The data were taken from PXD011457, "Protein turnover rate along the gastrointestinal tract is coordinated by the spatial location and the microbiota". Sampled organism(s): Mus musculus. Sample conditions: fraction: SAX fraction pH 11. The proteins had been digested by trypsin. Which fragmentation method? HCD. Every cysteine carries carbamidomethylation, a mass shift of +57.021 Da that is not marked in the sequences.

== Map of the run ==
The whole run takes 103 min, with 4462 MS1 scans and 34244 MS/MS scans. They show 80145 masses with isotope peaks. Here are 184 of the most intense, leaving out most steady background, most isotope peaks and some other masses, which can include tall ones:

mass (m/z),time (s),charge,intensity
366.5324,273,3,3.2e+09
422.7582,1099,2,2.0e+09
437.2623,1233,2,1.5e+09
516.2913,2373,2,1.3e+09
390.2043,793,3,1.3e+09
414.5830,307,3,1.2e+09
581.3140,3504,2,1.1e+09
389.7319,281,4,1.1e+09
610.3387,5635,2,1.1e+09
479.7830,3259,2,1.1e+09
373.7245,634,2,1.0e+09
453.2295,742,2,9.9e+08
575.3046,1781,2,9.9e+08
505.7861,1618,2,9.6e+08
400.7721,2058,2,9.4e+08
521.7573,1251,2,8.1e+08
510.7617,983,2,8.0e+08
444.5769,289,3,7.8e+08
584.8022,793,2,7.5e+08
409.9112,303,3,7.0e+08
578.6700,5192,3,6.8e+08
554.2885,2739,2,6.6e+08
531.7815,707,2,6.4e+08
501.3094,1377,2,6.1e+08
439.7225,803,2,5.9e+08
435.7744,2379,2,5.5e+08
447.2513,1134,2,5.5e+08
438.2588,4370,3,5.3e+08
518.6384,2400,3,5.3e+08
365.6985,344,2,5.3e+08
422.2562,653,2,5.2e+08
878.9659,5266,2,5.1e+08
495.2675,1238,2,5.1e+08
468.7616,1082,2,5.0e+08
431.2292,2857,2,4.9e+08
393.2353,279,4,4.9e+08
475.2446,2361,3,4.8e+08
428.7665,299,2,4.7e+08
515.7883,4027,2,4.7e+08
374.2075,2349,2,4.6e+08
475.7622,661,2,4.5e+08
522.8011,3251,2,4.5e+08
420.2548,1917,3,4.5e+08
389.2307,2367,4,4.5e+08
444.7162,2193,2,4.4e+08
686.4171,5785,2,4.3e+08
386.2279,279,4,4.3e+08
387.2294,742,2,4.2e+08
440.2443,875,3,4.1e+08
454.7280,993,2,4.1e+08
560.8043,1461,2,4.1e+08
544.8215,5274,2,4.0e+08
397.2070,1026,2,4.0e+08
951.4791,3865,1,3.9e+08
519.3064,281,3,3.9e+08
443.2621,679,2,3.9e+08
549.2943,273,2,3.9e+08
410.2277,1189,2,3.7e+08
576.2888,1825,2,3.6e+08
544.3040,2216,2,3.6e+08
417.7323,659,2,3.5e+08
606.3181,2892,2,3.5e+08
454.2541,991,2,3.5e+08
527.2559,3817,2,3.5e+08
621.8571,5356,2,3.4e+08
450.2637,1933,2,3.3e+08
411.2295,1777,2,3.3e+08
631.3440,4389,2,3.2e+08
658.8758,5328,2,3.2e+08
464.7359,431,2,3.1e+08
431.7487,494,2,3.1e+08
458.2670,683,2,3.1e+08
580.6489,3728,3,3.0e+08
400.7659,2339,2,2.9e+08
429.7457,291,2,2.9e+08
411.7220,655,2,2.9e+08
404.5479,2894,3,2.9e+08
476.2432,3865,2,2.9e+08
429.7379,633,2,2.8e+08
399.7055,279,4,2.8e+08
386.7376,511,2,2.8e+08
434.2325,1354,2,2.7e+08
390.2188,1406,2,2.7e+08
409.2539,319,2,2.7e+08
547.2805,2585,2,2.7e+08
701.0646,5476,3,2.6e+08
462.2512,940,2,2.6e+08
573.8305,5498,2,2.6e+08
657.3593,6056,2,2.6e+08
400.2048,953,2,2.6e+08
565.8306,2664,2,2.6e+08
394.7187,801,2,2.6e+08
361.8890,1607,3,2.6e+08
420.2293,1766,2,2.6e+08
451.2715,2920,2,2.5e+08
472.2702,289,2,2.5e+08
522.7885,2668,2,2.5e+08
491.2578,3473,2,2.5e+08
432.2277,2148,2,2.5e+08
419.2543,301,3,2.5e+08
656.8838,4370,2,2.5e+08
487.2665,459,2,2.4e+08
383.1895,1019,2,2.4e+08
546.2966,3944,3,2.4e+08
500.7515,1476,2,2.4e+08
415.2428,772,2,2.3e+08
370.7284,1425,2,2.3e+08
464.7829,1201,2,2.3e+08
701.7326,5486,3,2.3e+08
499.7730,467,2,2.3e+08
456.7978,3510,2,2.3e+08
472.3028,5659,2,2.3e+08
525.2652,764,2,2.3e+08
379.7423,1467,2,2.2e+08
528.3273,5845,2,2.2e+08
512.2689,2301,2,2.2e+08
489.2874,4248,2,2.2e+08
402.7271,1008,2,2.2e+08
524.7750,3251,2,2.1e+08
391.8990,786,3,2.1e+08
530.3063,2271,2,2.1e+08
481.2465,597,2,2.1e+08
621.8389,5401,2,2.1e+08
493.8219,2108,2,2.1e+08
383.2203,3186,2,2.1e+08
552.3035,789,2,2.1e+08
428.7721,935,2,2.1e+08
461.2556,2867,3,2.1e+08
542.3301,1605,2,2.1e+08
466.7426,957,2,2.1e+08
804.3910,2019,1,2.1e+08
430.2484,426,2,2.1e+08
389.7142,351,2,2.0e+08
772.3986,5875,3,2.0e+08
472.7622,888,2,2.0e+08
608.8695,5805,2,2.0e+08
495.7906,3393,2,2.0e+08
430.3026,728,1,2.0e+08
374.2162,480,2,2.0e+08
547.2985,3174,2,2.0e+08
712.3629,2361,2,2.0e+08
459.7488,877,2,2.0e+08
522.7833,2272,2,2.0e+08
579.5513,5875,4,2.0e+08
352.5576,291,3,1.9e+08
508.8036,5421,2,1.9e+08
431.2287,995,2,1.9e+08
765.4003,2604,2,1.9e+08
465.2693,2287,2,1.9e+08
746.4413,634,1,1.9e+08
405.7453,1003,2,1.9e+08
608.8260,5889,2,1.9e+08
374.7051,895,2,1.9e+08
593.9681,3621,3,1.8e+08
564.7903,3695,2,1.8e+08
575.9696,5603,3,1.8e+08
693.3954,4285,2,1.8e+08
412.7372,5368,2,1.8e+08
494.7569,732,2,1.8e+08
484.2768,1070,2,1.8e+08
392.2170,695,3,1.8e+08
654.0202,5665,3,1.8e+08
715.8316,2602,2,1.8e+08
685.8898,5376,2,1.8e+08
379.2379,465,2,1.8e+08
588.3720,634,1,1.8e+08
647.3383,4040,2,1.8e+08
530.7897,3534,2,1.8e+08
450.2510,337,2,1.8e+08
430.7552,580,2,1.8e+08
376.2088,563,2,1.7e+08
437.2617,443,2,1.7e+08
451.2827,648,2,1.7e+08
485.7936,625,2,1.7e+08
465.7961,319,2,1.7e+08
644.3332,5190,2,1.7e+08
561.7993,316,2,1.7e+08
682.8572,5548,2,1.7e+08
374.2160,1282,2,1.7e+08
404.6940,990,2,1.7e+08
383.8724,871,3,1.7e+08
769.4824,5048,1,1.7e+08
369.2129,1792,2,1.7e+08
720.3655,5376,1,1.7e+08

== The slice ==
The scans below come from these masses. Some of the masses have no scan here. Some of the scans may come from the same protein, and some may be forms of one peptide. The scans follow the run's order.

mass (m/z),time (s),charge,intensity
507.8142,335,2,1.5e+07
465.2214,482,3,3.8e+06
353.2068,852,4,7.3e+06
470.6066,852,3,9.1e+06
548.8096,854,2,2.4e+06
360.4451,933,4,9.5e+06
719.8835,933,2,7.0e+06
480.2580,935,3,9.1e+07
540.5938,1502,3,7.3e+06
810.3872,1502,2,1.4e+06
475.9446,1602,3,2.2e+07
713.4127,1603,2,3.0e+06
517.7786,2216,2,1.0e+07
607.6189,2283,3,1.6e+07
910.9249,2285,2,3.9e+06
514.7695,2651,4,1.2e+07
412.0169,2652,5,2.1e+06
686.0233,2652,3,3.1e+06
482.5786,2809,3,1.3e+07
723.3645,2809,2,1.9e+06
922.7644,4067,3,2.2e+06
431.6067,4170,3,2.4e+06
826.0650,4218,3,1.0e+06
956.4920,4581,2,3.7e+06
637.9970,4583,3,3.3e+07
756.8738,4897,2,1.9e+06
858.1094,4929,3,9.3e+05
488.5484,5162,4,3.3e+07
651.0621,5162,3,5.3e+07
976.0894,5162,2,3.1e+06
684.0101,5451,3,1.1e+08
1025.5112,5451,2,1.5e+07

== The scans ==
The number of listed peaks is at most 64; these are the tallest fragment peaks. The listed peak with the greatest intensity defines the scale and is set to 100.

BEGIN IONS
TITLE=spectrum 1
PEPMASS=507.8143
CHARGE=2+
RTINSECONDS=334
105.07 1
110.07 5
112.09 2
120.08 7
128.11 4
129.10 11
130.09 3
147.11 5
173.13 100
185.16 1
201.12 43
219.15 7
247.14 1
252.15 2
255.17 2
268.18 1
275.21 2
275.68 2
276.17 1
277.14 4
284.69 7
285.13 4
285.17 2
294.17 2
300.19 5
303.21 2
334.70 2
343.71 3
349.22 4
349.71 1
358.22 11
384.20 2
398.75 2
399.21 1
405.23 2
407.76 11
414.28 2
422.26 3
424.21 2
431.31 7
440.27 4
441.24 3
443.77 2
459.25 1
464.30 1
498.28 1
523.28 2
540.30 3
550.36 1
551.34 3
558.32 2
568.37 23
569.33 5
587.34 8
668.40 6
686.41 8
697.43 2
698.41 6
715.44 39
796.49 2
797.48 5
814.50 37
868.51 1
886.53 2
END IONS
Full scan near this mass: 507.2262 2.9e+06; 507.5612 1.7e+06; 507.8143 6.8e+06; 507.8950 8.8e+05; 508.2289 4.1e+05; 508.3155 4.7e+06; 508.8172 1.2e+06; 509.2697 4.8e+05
Top hit: SIVFHRKK
Estimated confidence: almost certain, 99%
Lower-ranked matches: nothing close
Protein: GTP-binding nuclear protein Ran (Ran, P62827)
Matched peaks:
Imm-H	110.07
Imm-R-NH3	112.09
Imm-F	120.08
y1-H2O	129.10
y1-NH3	130.09
y1	147.11
a2	173.13
b2	201.12
VF-CO internal	219.15
VF internal	247.14
y2	275.21
y4-NH3²⁺	276.17
y4²⁺	284.69
FH internal	285.13
HR internal	294.17
b3	300.19
y5-NH3²⁺	349.71
y5²⁺	358.22
VFH internal	384.20
y6²⁺	407.76
y3-NH3	414.28
HRK internal	422.26
y3	431.31
FHR internal	441.24
y7²⁺	464.30
VFHR internal	540.30
y4-H2O	550.36
y4-NH3	551.34
y4	568.37
FHRK internal	569.33
y5-NH3	698.41
y5	715.44
y6-NH3	797.48
y6	814.50
b7	868.51

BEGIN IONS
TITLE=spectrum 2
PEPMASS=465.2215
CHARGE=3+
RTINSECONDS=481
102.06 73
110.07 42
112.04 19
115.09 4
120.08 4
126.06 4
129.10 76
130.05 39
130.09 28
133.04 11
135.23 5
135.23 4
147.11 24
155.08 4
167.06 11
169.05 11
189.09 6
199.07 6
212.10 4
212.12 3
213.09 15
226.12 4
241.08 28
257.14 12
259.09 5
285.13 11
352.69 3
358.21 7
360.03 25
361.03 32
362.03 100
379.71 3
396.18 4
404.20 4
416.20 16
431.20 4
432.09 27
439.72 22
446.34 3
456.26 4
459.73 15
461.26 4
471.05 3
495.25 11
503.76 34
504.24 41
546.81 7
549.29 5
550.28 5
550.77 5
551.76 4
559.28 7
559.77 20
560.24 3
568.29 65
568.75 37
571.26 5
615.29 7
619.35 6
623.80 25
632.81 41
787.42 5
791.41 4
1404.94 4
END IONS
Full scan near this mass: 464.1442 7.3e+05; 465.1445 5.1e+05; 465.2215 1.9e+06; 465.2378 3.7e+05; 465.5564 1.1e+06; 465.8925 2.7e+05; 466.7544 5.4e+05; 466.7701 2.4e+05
Top hit: (+42.01)-SEEACRTRSQK
Estimated confidence: almost certain, 99%
Lower-ranked matches: nothing close
Protein: Transcriptional repressor p66 alpha (Gatad2a, Q8CHY6)
Matched peaks:
a1	102.06
y1-H2O	129.10
b1	130.05
y1-NH3	130.09
Imm-C(cam)	133.04
y1	147.11
b2-H2O	241.08
b2	259.09
y7-NH3²⁺	459.73
y8-NH3²⁺	495.25
y8²⁺	503.76
y9-H2O²⁺	559.28
y9-NH3²⁺	559.77
b9²⁺	560.24
y9²⁺	568.29
y5	619.35
y10-H2O²⁺	623.80
y10²⁺	632.81

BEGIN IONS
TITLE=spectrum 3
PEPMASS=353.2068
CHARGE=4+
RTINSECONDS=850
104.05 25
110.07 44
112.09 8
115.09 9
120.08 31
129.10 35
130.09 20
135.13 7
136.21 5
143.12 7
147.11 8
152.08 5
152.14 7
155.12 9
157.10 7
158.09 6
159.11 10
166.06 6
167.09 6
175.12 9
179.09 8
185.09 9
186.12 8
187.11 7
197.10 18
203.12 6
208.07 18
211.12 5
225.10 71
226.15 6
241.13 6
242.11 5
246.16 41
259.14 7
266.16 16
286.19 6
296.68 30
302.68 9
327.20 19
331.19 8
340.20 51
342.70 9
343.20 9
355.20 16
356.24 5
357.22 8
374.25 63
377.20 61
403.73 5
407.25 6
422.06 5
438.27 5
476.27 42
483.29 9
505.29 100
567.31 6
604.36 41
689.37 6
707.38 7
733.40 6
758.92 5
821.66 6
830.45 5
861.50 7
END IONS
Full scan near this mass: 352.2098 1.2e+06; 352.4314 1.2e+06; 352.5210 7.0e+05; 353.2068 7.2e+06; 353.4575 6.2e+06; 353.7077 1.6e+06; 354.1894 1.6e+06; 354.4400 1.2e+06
Top hit: VSHKPSGLVMARK
Estimated confidence: almost certain, 99%
Lower-ranked matches: nothing close
Protein: Dual specificity mitogen-activated protein kinase kinase 1 (Map2k1, P31938)
Matched peaks:
Imm-M	104.05
Imm-H	110.07
Imm-R-NH3	112.09
y1-H2O	129.10
y1-NH3	130.09
y1	147.11
a2	159.11
b2	187.11
PSG internal	242.11
y2-NH3	286.19
y5²⁺	302.68
PSGL internal	355.20
y3-H2O	356.24
y3-NH3	357.22
y3	374.25
b8²⁺	403.73
y4	505.29
y5	604.36
y8	861.50

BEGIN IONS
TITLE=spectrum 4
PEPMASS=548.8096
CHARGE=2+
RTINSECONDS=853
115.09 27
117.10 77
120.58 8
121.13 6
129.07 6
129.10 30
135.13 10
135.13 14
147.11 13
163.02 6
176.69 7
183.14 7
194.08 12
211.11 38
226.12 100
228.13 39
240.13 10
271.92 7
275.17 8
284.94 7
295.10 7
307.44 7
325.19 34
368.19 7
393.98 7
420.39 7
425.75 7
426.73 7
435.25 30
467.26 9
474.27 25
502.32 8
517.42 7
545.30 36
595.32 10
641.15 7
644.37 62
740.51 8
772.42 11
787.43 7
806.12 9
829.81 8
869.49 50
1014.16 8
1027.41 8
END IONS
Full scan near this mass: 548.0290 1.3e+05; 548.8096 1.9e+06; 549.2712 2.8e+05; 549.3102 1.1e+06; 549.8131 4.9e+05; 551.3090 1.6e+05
Top hit: VQPQVAAQQK
Estimated confidence: almost certain, 99%
Lower-ranked matches: nothing close
Protein: Villin-1 (Vil1, Q62468)
Matched peaks:
y1-H2O	129.10
y1	147.11
b2-NH3	211.11
QP internal	226.12
b2	228.13
y2	275.17
b3	325.19
y8-NH3²⁺	426.73
y8²⁺	435.25
PQVAA internal	467.26
y4	474.27
y5	545.30
PQVAAQ internal	595.32
y6	644.37
y7	772.42
y8	869.49

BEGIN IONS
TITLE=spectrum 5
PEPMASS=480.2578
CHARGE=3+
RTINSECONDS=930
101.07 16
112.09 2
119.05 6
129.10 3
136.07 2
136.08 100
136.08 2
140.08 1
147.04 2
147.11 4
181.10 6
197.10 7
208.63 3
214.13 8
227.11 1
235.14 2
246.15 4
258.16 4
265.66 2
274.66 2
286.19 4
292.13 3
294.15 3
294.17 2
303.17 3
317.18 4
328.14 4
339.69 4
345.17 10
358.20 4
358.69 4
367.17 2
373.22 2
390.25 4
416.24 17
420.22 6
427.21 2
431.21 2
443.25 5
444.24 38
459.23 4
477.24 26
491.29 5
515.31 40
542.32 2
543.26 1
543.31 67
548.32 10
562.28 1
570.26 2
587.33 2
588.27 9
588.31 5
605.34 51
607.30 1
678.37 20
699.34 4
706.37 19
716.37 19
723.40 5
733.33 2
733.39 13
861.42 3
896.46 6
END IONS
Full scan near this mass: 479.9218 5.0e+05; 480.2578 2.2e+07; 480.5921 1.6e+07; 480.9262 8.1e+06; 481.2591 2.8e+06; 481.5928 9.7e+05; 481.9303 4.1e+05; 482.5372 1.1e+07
Top hit: GRMVVYQGGTSRK
Estimated confidence: almost certain, 99%
Lower-ranked matches: nothing close
Protein: Villin-1 (Vil1, Q62468)
Matched peaks:
Imm-Q	101.07
Imm-R-NH3	112.09
y1-H2O	129.10
Imm-Y	136.08
y1	147.11
b2-NH3	197.10
b2	214.13
y4²⁺	246.15
y5-H2O²⁺	265.66
y5²⁺	274.66
y2-NH3	286.19
YQ internal	292.13
y6-H2O²⁺	294.17
y6²⁺	303.17
a3	317.18
b3-NH3	328.14
b3	345.17
y7-H2O²⁺	358.20
y7-NH3²⁺	358.69
y3-NH3	373.22
y3	390.25
a4	416.24
b4-NH3	427.21
b4	444.24
y4	491.29
a5	515.31
b5	543.31
y5	548.32
y6-H2O	587.33
y6-NH3	588.31
y6	605.34
a6	678.37
b6	706.37
y7-NH3	716.37
y7	733.39
y8	896.46

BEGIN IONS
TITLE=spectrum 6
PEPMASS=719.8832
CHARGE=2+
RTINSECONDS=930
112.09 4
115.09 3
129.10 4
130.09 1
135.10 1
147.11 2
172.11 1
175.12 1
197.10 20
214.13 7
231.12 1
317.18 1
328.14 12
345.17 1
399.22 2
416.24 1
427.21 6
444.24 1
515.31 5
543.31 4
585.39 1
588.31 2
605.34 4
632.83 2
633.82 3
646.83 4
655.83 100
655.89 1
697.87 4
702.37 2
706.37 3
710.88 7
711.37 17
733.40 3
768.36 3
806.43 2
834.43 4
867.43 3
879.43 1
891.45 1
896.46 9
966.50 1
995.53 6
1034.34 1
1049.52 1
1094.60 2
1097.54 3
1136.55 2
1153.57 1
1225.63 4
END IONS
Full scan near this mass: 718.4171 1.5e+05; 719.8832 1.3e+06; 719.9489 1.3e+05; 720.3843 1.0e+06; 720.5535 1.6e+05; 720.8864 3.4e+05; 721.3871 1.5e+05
Same neutral mass as scan 5, at another charge and at about the same time. Recurring here: that scan's b3, b4, b5, b6, y1, y6, y7 and y8.
Top hit: GRMVVYQGGTSRK
Estimated confidence: almost certain, 99%
Lower-ranked matches: nothing close
Protein: Villin-1 (Vil1, Q62468)
Matched peaks:
Imm-R-NH3	112.09
y1-H2O	129.10
y1-NH3	130.09
y1	147.11
b2-NH3	197.10
b2	214.13
MV internal	231.12
a3	317.18
b3-NH3	328.14
b3	345.17
a4	416.24
b4-NH3	427.21
b4	444.24
a5	515.31
b5	543.31
y6-NH3	588.31
y6	605.34
b12²⁺	646.83
b6	706.37
precursor-H2O²⁺	710.88
precursor-NH3²⁺	711.37
y7	733.40
a7	806.43
b7	834.43
y8-NH3	879.43
b8	891.45
y8	896.46
y9	995.53
b10	1049.52
y10	1094.60
b11	1136.55
y11	1225.63

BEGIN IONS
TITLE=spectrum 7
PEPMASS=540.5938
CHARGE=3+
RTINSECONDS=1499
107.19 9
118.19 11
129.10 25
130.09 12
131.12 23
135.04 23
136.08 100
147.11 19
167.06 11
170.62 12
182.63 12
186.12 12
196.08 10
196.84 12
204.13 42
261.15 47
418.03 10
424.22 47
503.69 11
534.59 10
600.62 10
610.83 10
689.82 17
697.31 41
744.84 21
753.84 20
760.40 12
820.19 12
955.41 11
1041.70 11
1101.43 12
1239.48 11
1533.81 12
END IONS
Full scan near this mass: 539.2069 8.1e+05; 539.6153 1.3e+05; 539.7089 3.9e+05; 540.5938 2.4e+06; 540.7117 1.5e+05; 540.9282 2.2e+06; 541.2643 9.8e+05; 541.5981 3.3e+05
Top hit: IQSRTSSYSGEYGGK
Estimated confidence: almost certain, 99%
Lower-ranked matches: nothing close
Protein: Zymogen granule membrane protein 16 (Zg16, Q8K0C5)
Matched peaks:
y1-H2O	129.10
y1-NH3	130.09
Imm-Y	136.08
y1	147.11
y2-H2O	186.12
y2	204.13
y3	261.15
y4	424.22
precursor-H2O³⁺	534.59
y13²⁺	689.82
y7	697.31
y14-H2O²⁺	744.84
y14²⁺	753.84
b7	760.40

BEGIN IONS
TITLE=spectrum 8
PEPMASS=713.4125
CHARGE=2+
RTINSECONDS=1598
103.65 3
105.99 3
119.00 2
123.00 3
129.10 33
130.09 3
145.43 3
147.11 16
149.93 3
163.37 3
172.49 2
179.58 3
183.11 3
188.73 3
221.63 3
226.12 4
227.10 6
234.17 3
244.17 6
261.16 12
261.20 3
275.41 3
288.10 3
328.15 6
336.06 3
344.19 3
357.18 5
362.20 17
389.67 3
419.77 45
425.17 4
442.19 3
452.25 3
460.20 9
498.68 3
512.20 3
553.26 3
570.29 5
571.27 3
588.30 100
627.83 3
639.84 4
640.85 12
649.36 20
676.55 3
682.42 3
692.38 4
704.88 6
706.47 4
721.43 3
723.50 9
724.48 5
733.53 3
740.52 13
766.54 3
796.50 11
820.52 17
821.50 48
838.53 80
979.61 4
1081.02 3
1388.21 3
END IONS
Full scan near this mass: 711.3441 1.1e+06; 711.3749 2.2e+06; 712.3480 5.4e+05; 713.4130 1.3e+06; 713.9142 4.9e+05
Top hit: RRVVIVDPETNK
Estimated confidence: highly likely, 90%
Lower-ranked matches: nothing close
Protein: Desmoplakin (Dsp, E9Q557)
Matched peaks:
y1-H2O	129.10
y1-NH3	130.09
y1	147.11
PE internal	227.10
y2	261.16
PET internal	328.15
y3-H2O	344.19
y3	362.20
b7²⁺	419.77
PETN internal	442.19
y5-H2O	570.29
y5-NH3	571.27
y5	588.30
b6-NH3	706.47
b6	723.50
b7-H2O	820.52
b7-NH3	821.50
b7	838.53

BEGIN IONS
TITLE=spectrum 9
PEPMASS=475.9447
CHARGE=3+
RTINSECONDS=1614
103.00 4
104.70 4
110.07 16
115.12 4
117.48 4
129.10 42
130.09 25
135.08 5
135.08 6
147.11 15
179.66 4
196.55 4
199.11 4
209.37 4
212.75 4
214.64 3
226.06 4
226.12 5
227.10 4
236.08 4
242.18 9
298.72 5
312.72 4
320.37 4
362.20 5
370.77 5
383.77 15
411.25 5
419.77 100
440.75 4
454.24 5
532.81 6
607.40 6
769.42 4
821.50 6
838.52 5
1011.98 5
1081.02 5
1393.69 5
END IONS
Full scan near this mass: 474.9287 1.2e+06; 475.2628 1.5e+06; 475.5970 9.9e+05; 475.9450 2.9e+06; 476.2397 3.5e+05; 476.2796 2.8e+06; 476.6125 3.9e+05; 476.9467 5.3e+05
The same neutral mass as scan 8, in a different charge state and at about the same time. Recurring here: that scan's b7, b7²⁺, y1 and y3.
Top hit: RRVVIVDPETNK
Estimated confidence: highly likely, 90%
Lower-ranked matches: nothing close
Protein: Desmoplakin (Dsp, E9Q557)
Matched peaks:
y1-H2O	129.10
y1-NH3	130.09
y1	147.11
PE-CO internal	199.11
PE internal	227.10
b5²⁺	312.72
y3	362.20
b7-NH3²⁺	411.25
b7²⁺	419.77
b9²⁺	532.81
b5-NH3	607.40
b7-NH3	821.50
b7	838.52

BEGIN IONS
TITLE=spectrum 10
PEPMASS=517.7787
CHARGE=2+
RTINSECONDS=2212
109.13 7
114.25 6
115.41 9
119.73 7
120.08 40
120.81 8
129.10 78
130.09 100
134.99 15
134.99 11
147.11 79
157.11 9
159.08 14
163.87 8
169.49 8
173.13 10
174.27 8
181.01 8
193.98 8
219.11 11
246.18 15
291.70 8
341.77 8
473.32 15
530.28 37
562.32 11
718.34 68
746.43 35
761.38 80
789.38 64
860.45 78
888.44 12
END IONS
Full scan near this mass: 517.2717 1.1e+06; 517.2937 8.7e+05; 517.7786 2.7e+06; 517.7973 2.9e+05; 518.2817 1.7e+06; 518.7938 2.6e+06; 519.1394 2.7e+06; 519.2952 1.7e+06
Top hit: RMLEMGAVK
Estimated confidence: almost certain, 98%
Lower-ranked matches: nothing close
Protein: CMP-N-acetylneuraminate-beta-galactosamide-alpha-2,3-sialyltransferase 4 (St3gal4, Q91Y74)
Matched peaks:
y1-H2O	129.10
y1-NH3	130.09
y1	147.11
y2	246.18
b4	530.28
b6	718.34
a7	761.38
b7	789.38
a8	860.45
b8	888.44

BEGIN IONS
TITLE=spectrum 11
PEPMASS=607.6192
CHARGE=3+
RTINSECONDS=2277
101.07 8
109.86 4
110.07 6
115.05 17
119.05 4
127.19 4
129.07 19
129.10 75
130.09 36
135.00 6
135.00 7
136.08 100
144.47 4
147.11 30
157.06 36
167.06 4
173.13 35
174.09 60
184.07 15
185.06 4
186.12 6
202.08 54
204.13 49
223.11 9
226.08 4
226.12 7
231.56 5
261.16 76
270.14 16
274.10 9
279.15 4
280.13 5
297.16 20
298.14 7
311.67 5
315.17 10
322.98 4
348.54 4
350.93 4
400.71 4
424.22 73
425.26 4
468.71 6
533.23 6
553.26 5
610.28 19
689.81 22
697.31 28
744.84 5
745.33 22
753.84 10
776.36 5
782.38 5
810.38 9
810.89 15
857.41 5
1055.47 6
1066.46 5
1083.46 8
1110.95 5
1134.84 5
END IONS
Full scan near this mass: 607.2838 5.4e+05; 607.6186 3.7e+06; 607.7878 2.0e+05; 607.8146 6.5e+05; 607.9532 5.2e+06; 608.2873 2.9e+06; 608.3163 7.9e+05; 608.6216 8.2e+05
Compared with scan 7, the neutral mass is about 201.08 Da heavier. The peaks in common include scan 7's y1, y2, y3, y4, y7, y13²⁺ and y14²⁺.
Top hit: NSIQSRTSSYSGEYGGK
Estimated confidence: almost certain, 99%
Lower-ranked matches: nothing close
Protein: Zymogen granule membrane protein 16 (Zg16, Q8K0C5)
Matched peaks:
Imm-Q	101.07
GG internal	115.05
y1-H2O	129.10
y1-NH3	130.09
Imm-Y	136.08
y1	147.11
a2	174.09
b2-H2O	184.07
b2-NH3	185.06
y2-H2O	186.12
b2	202.08
y2	204.13
y3	261.16
SGE internal	274.10
b3-H2O	297.16
b3-NH3	298.14
b3	315.17
y4	424.22
y5	553.26
y6	610.28
y13²⁺	689.81
y7	697.31
y14-H2O²⁺	744.84
y14-NH3²⁺	745.33
y14²⁺	753.84
y15²⁺	810.38
y15²⁺ isotope	810.89
b8-NH3	857.41

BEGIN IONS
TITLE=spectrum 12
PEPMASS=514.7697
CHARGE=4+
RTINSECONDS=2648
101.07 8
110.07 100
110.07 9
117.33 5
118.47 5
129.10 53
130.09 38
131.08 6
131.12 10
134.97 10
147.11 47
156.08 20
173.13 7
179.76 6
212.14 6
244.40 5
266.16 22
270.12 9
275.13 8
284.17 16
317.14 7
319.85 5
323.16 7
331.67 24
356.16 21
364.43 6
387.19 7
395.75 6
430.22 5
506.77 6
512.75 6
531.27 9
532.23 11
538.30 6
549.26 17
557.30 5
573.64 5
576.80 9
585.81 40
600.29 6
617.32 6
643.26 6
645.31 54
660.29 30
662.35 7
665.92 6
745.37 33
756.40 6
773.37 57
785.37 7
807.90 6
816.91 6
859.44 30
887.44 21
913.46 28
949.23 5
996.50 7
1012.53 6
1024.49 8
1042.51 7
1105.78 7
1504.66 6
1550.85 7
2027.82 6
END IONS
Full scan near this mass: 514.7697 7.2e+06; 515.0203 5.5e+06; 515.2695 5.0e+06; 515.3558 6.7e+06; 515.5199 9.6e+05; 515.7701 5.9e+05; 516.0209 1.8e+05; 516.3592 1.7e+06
Top hit: LCRTNQIGTVNDRLMHK
Estimated confidence: almost certain, 99%
Lower-ranked matches: nothing close
Protein: IST1 homolog (Ist1, Q9CX00)
Matched peaks:
Imm-Q	101.07
Imm-H	110.07
y1-H2O	129.10
y1-NH3	130.09
y1	147.11
y2-H2O	266.16
y2	284.17
CR internal	317.14
b5²⁺	323.16
b6²⁺	387.19
b3	430.22
y8²⁺	506.77
b4	531.27
CRTN internal	532.23
y9²⁺	557.30
y10-H2O²⁺	576.80
y10²⁺	585.81
a5	617.32
b5	645.31
a6	745.37
b6	773.37
y7	913.46
y8	1012.53

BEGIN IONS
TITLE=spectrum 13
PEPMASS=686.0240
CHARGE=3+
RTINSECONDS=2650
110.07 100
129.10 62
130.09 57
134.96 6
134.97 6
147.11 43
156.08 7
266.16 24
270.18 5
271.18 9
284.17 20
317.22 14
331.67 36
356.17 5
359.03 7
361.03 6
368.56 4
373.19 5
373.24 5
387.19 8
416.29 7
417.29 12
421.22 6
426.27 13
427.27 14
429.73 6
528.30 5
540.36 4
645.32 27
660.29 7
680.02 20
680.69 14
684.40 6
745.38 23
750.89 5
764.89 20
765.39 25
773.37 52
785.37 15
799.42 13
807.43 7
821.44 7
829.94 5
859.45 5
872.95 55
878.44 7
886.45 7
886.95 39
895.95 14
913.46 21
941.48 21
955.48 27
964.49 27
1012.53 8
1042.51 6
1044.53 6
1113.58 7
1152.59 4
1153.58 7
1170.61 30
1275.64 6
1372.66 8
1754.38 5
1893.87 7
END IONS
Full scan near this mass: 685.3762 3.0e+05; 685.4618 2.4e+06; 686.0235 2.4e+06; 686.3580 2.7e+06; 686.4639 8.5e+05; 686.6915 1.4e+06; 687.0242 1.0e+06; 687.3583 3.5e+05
Same neutral mass as scan 12, in a different charge state and at about the same time. Recurring here: scan 12's b5, b6, b6²⁺, y1, y2, y7 and y8.
Top hit: LCRTNQIGTVNDRLMHK
Estimated confidence: almost certain, 99%
Lower-ranked matches: nothing close
Protein: IST1 homolog (Ist1, Q9CX00)
Matched peaks:
Imm-H	110.07
y1-H2O	129.10
y1-NH3	130.09
y1	147.11
y2-H2O	266.16
y2	284.17
b6²⁺	387.19
y4	528.30
b5	645.32
precursor-H2O³⁺	680.02
y5	684.40
a6	745.38
b13²⁺	764.89
b13²⁺ isotope	765.39
b6	773.37
y6	799.42
b14²⁺	821.44
b15-NH3²⁺	878.44
b7	886.45
b15²⁺	886.95
y7	913.46
b16²⁺	955.48
y8	1012.53
b9	1044.53
y9	1113.58
y10-H2O	1152.59
y10-NH3	1153.58
y10	1170.61
b12	1372.66

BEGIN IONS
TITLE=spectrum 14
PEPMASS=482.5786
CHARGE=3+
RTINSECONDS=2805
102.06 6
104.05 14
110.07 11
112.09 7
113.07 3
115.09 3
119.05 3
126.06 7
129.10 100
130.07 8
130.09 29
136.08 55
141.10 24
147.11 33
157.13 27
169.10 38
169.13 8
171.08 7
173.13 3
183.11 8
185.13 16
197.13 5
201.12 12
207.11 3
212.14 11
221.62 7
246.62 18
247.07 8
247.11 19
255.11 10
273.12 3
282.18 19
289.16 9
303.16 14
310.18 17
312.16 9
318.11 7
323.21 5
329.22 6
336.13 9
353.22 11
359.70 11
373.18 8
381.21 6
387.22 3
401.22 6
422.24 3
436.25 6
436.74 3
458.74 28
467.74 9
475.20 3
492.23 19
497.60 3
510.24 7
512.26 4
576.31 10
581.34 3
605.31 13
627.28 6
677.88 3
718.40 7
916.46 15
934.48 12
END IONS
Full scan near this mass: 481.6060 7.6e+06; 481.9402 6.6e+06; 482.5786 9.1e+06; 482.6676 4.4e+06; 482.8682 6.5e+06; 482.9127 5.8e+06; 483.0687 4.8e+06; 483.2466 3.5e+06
Top hit: ESHRLPVDMAYK
Estimated confidence: almost certain, 99%
Lower-ranked matches: nothing close
Protein: Desmoplakin (Dsp, E9Q557)
Matched peaks:
a1	102.06
Imm-M	104.05
Imm-H	110.07
Imm-R-NH3	112.09
y1-H2O	129.10
y1-NH3	130.09
Imm-Y	136.08
y1	147.11
PV-CO internal	169.13
PV internal	197.13
b4-H2O²⁺	246.62
DM internal	247.07
b4-NH3²⁺	247.11
b5-H2O²⁺	303.16
y2	310.18
PVD internal	312.16
DMA internal	318.11
b3-H2O	336.13
y3	381.21
b7-H2O²⁺	401.22
b8-H2O²⁺	458.74
b8²⁺	467.74
b4-H2O	492.23
b4	510.24
y4	512.26
b5-H2O	605.31
y5	627.28
b8-H2O	916.46
b8	934.48

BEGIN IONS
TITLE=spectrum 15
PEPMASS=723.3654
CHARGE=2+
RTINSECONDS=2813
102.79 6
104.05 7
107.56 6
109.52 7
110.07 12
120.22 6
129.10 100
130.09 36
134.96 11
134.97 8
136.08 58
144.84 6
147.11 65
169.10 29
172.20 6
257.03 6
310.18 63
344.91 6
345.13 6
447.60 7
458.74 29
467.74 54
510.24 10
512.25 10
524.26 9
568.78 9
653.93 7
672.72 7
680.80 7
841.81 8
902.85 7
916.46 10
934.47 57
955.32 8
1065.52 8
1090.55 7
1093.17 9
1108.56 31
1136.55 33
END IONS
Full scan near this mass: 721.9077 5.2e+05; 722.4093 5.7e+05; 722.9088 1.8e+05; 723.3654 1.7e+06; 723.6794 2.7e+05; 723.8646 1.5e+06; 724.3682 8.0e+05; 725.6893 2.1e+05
The same neutral mass as scan 14, in a different charge state and at about the same time. The peaks in common include scan 14's b4, b8, b8²⁺, y1, y2 and y4.
Top hit: ESHRLPVDMAYK
Estimated confidence: highly likely, 90%
Lower-ranked matches: nothing close
Protein: Desmoplakin (Dsp, E9Q557)
Matched peaks:
Imm-M	104.05
Imm-H	110.07
y1-H2O	129.10
y1-NH3	130.09
Imm-Y	136.08
y1	147.11
y2	310.18
b8-H2O²⁺	458.74
b8²⁺	467.74
b4	510.24
y4	512.25
b9-H2O²⁺	524.26
b10²⁺	568.78
b8-H2O	916.46
b8	934.47
b9	1065.52
a10	1108.56
b10	1136.55

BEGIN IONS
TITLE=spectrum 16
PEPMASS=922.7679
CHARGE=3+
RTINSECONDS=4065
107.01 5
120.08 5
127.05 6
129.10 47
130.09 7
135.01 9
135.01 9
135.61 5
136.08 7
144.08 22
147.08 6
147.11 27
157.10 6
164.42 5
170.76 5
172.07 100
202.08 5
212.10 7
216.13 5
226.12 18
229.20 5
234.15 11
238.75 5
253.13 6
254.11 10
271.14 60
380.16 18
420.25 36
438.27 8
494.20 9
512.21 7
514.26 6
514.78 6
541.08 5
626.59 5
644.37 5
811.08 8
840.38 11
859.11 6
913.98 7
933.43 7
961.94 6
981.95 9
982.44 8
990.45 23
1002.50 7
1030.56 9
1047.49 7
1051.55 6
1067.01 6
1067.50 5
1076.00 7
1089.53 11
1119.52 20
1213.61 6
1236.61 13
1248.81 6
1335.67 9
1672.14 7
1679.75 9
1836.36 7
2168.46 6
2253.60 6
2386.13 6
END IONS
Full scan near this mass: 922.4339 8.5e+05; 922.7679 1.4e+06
Top hit: NGVGNSSGLGGSVNDDVFSSSRHDSVSK with an M+1 precursor
Estimated confidence: almost certain, 98%
Lower-ranked matches: nothing close
Protein: Desmoplakin (Dsp, E9Q557)
Matched peaks:
Imm-F	120.08
y1-H2O	129.10
y1-NH3	130.09
a2	144.08
y1	147.11
GV internal	157.10
b2	172.07
NS internal	202.08
y2-H2O	216.13
y2	234.15
b3-H2O	253.13
b3-NH3	254.11
b3	271.14
y4	420.25
b6-NH3	512.21
y15²⁺	840.38
y17²⁺	933.43
y18²⁺	961.94
y19-NH3²⁺	981.95
y19²⁺	990.45
y9	1002.50
y10	1089.53
y11	1236.61
y12	1335.67

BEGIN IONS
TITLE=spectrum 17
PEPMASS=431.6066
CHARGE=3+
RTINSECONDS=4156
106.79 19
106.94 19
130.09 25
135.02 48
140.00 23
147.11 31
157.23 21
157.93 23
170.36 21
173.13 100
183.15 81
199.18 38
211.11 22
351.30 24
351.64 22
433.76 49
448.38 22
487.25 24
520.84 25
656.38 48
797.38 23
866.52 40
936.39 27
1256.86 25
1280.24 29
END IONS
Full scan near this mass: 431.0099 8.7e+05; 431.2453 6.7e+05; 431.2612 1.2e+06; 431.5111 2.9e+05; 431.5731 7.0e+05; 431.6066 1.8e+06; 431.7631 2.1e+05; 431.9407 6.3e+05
Top hit: LLSLPIQQPRK
Estimated confidence: highly likely, 90%
Lower-ranked matches: nothing close
Protein: CMP-N-acetylneuraminate-beta-galactosamide-alpha-2,3-sialyltransferase 4 (St3gal4, Q91Y74)
Matched peaks:
y1-NH3	130.09
y1	147.11
a2	199.18
y7²⁺	433.76
y5	656.38
y7	866.52

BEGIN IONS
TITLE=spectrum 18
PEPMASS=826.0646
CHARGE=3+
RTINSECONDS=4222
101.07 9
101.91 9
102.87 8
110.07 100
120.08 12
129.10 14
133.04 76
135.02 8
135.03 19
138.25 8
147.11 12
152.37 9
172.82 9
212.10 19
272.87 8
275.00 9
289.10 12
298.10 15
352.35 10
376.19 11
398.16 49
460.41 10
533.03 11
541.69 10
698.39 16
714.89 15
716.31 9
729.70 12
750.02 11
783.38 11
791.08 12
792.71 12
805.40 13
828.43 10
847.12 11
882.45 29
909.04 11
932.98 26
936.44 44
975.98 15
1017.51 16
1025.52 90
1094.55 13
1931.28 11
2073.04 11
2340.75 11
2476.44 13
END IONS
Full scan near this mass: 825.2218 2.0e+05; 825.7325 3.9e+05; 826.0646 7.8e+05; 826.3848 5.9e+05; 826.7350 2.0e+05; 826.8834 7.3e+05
Top hit: GACHGQTGMFPRNYVTPVNRNV with an M+1 precursor
Estimated confidence: highly likely, 90%
Lower-ranked matches: nothing close
Protein: Growth factor receptor-bound protein 2 (Grb2, Q60631)
Matched peaks:
a2	101.07
Imm-H	110.07
Imm-F	120.08
Imm-C(cam)	133.04
b3	289.10
y6	698.39
y12²⁺	714.89
y19³⁺	729.70
y15²⁺	882.45
y16²⁺	932.98
y18²⁺	1025.52

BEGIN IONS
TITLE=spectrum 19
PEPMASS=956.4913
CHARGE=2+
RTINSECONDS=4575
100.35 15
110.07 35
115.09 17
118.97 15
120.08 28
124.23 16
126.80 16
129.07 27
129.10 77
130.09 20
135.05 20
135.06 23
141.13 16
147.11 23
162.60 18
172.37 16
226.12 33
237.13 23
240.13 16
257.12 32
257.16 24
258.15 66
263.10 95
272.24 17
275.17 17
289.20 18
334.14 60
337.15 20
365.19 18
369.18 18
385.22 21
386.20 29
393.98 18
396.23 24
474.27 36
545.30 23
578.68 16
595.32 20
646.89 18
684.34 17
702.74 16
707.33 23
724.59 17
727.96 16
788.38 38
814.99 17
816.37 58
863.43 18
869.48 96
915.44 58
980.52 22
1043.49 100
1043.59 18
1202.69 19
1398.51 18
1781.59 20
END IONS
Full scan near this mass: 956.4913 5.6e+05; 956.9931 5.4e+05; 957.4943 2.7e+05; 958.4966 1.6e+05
Relative to scan 4, the neutral mass is about 815.36 Da heavier. The peaks in common include that scan's y1, y2, y4, y5 and y8. Moved by the same mass: scan 4's b2 to 1043.49 (b9 here).
Top hit: FDALTMHVQPQVAAQQK
Estimated confidence: almost certain, 99%
Lower-ranked matches: nothing close
Protein: Villin-1 (Vil1, Q62468)
Matched peaks:
Imm-H	110.07
Imm-F	120.08
y1-H2O	129.10
y1-NH3	130.09
y1	147.11
QP internal	226.12
HV internal	237.13
QQ internal	257.12
y2-H2O	257.16
y2-NH3	258.15
b2	263.10
y2	275.17
b3	334.14
HVQ internal	365.19
y3-H2O	385.22
y3-NH3	386.20
PQVA internal	396.23
y4	474.27
y5	545.30
PQVAAQ internal	595.32
b12²⁺	684.34
a7	788.38
b7	816.37
y8	869.48
b8	915.44
y9-NH3	980.52
b9	1043.49

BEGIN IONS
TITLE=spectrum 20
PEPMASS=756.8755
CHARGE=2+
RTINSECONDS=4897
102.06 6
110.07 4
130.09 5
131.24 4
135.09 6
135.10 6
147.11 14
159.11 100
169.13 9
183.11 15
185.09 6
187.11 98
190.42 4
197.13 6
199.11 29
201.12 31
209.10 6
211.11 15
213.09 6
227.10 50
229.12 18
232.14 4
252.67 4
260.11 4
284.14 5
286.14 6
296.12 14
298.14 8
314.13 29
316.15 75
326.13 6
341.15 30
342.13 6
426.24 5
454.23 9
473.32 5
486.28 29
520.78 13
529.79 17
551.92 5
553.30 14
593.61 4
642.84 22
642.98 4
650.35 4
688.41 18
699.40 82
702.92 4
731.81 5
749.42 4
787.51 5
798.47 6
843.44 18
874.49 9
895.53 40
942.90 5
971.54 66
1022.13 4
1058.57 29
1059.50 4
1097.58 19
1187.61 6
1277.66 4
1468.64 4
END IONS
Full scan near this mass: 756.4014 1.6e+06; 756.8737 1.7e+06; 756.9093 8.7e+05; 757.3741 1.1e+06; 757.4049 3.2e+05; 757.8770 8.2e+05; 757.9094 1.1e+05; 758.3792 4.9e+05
Top hit: (+42.01)-ADPESPWSQIGRK
Estimated confidence: almost certain, 99%
Lower-ranked matches: nothing close
Protein: StAR-related lipid transfer protein 4 (Stard4, Q99JV5)
Matched peaks:
Imm-E	102.06
y1-NH3	130.09
y1	147.11
PES-H2O internal	296.12
a3	298.14
PES internal	314.13
b3	326.13
DPE internal	342.13
y4	473.32
y8²⁺	486.28
y9-H2O²⁺	520.78
y9²⁺	529.79
y11²⁺	642.84
y6	688.41
y7	874.49
y8	971.54
y9	1058.57
y10	1187.61

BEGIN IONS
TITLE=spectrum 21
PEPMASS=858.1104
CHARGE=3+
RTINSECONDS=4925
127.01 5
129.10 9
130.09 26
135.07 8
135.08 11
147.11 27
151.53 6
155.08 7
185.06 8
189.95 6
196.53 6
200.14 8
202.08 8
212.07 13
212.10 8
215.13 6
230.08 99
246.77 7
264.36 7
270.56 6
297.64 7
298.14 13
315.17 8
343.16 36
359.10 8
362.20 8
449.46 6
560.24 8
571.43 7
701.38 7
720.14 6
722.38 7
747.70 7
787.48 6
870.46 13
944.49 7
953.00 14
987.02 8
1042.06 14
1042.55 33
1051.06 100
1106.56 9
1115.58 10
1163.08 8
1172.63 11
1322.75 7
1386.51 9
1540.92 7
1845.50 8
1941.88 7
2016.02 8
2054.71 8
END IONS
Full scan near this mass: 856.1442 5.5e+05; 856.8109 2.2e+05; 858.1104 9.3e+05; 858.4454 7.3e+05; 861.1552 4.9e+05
Top hit: N(+0.98)NLEPVPSTRLFQVRGTNADNTK
Estimated confidence: about even, 50%
Lower-ranked matches: NN(+0.98)LEPVPSTRLFQVRGTNADNTK, less likely, 35%
Protein: Villin-1 (Vil1, Q62468)
Matched peaks for the first candidate:
y1-H2O	129.10
y1-NH3	130.09
y1	147.11
a2	202.08
b2-H2O	212.07
b2	230.08
a3	315.17
b3	343.16
y3	362.20
y17-NH3²⁺	944.49
y17²⁺	953.00
y19-H2O²⁺	1042.06
y19-NH3²⁺	1042.55
y19²⁺	1051.06
y20²⁺	1115.58
b21²⁺	1163.08

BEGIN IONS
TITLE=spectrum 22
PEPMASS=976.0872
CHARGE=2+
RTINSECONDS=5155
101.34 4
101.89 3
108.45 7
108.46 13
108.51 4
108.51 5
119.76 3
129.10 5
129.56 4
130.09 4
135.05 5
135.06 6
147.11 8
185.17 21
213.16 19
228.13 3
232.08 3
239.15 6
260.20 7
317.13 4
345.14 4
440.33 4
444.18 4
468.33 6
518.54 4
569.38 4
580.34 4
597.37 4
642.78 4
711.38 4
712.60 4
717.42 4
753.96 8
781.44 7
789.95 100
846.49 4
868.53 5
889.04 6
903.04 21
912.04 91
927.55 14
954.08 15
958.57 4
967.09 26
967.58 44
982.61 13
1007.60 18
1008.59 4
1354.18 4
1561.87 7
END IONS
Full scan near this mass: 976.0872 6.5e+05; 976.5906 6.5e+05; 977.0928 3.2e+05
Top hit: LVVREVATRPLTQDLLK
Estimated confidence: almost certain, 99%
Lower-ranked matches: nothing close
Protein: Villin-1 (Vil1, Q62468)
Matched peaks:
y1-H2O	129.10
y1-NH3	130.09
y1	147.11
a2	185.17
b2	213.16
y2	260.20
TQD internal	345.14
a4	440.33
b4	468.33
a5	569.38
b5-NH3	580.34
b5	597.37
y6	717.42
b14-NH3²⁺	781.44
b14²⁺	789.95
b15²⁺	846.49
b8	868.53
b16²⁺	903.04
y8	927.55
precursor-H2O²⁺	967.09
precursor-NH3²⁺	967.58
b9-NH3	1007.60
b14-NH3	1561.87

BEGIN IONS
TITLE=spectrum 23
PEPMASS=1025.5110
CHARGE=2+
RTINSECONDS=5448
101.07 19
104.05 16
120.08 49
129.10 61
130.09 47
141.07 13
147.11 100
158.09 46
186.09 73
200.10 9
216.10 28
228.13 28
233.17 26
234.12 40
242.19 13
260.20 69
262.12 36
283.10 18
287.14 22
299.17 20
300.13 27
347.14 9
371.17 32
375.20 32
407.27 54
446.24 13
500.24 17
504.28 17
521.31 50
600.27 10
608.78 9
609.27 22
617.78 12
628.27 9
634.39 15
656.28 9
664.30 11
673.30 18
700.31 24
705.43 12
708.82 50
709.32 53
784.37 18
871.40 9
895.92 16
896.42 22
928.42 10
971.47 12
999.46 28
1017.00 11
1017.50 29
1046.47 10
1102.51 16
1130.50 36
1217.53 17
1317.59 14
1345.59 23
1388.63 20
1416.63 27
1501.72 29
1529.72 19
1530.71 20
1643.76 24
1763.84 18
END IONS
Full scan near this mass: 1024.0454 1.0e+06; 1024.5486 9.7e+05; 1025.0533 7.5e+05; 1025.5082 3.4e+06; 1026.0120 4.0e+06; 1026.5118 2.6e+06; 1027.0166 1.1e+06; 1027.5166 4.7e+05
Top hit: NANAQERSGAMSQALNFIK
Estimated confidence: almost certain, 99%
Lower-ranked matches: nothing close
Protein: Villin-1 (Vil1, Q62468)
Matched peaks:
Imm-Q	101.07
Imm-M	104.05
Imm-F	120.08
y1-H2O	129.10
y1-NH3	130.09
y1	147.11
a2	158.09
b2	186.09
AQ internal	200.10
SQ internal	216.10
LN internal	228.13
NF-CO internal	234.12
y2-H2O	242.19
y2	260.20
NF internal	262.12
b3-NH3	283.10
SQA internal	287.14
ALN internal	299.17
b3	300.13
MSQ internal	347.14
b4	371.17
LNF internal	375.20
y3	407.27
ALNF internal	446.24
b10²⁺	500.24
y4-NH3	504.28
y4	521.31
b12-H2O²⁺	600.27
b12²⁺	609.27
b6	628.27
y5	634.39
b13-H2O²⁺	664.30
b13²⁺	673.30
b14-NH3²⁺	700.31
y6	705.43
b14²⁺	708.82
b14²⁺ isotope	709.32
b7	784.37
b8	871.40
b17²⁺	895.92
b17²⁺ isotope	896.42
b9	928.42
a10	971.47
b10	999.46
precursor-NH3²⁺	1017.00
a11	1102.51
b11	1130.50
b12	1217.53
a13	1317.59
b13	1345.59
a14	1388.63
b14	1416.63
a15	1501.72
b15	1529.72
b15 isotope	1530.71
b16	1643.76

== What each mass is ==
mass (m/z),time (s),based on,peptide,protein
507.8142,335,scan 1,SIVFHRKK,Ran
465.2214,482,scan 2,(+42.01)-SEEACRTRSQK,Gatad2a
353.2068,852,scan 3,VSHKPSGLVMARK,Map2k1
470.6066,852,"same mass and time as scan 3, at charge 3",VSHKPSGLVMARK,Map2k1
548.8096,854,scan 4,VQPQVAAQQK,Vil1
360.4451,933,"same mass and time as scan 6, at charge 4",GRMVVYQGGTSRK,Vil1
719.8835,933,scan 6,GRMVVYQGGTSRK,Vil1
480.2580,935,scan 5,GRMVVYQGGTSRK,Vil1
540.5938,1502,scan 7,IQSRTSSYSGEYGGK,Zg16
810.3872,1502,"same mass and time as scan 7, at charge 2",IQSRTSSYSGEYGGK,Zg16
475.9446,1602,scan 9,RRVVIVDPETNK,Dsp
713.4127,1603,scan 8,RRVVIVDPETNK,Dsp
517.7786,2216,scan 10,RMLEMGAVK,St3gal4
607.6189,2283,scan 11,NSIQSRTSSYSGEYGGK,Zg16
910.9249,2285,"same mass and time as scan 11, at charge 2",NSIQSRTSSYSGEYGGK,Zg16
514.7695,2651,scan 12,LCRTNQIGTVNDRLMHK,Ist1
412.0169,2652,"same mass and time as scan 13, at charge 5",LCRTNQIGTVNDRLMHK,Ist1
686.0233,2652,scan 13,LCRTNQIGTVNDRLMHK,Ist1
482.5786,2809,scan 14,ESHRLPVDMAYK,Dsp
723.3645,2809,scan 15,ESHRLPVDMAYK,Dsp
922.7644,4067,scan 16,NGVGNSSGLGGSVNDDVFSSSRHDSVSK with an M+1 precursor,Dsp
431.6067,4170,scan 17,LLSLPIQQPRK,St3gal4
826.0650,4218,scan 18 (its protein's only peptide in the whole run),GACHGQTGMFPRNYVTPVNRNV with an M+1 precursor,Grb2 (rests on one peptide)
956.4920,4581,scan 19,FDALTMHVQPQVAAQQK,Vil1
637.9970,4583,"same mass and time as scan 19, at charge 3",FDALTMHVQPQVAAQQK,Vil1
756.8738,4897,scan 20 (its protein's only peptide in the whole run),(+42.01)-ADPESPWSQIGRK,Stard4 (rests on one peptide)
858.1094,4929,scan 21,N(+0.98)NLEPVPSTRLFQVRGTNADNTK (site uncertain),Vil1
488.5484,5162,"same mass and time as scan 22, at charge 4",LVVREVATRPLTQDLLK,Vil1
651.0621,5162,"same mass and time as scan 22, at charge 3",LVVREVATRPLTQDLLK,Vil1
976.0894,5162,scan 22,LVVREVATRPLTQDLLK,Vil1
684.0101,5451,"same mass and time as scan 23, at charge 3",NANAQERSGAMSQALNFIK,Vil1
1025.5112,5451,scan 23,NANAQERSGAMSQALNFIK,Vil1

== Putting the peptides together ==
- Scans 4, 5, 6, 19, 21, 22 and 23: 6 peptides of Villin-1 (Vil1, Q62468). These scans cover residues 265-281, 302-320, 375-391 and 494-529 of its 827 residues.
- Scans 7 and 11: 2 peptides of Zymogen granule membrane protein 16 (Zg16, Q8K0C5). These scans cover residues 17-33 of its 167 residues.
- Scans 8, 9, 14, 15 and 16: 3 peptides of Desmoplakin (Dsp, E9Q557). These scans cover residues 2394-2405, 2476-2487 and 2577-2604 of its 2883 residues.
- Scans 10 and 17: 2 peptides of CMP-N-acetylneuraminate-beta-galactosamide-alpha-2,3-sialyltransferase 4 (St3gal4, Q91Y74). These scans cover residues 244-254 and 320-328 of its 333 residues.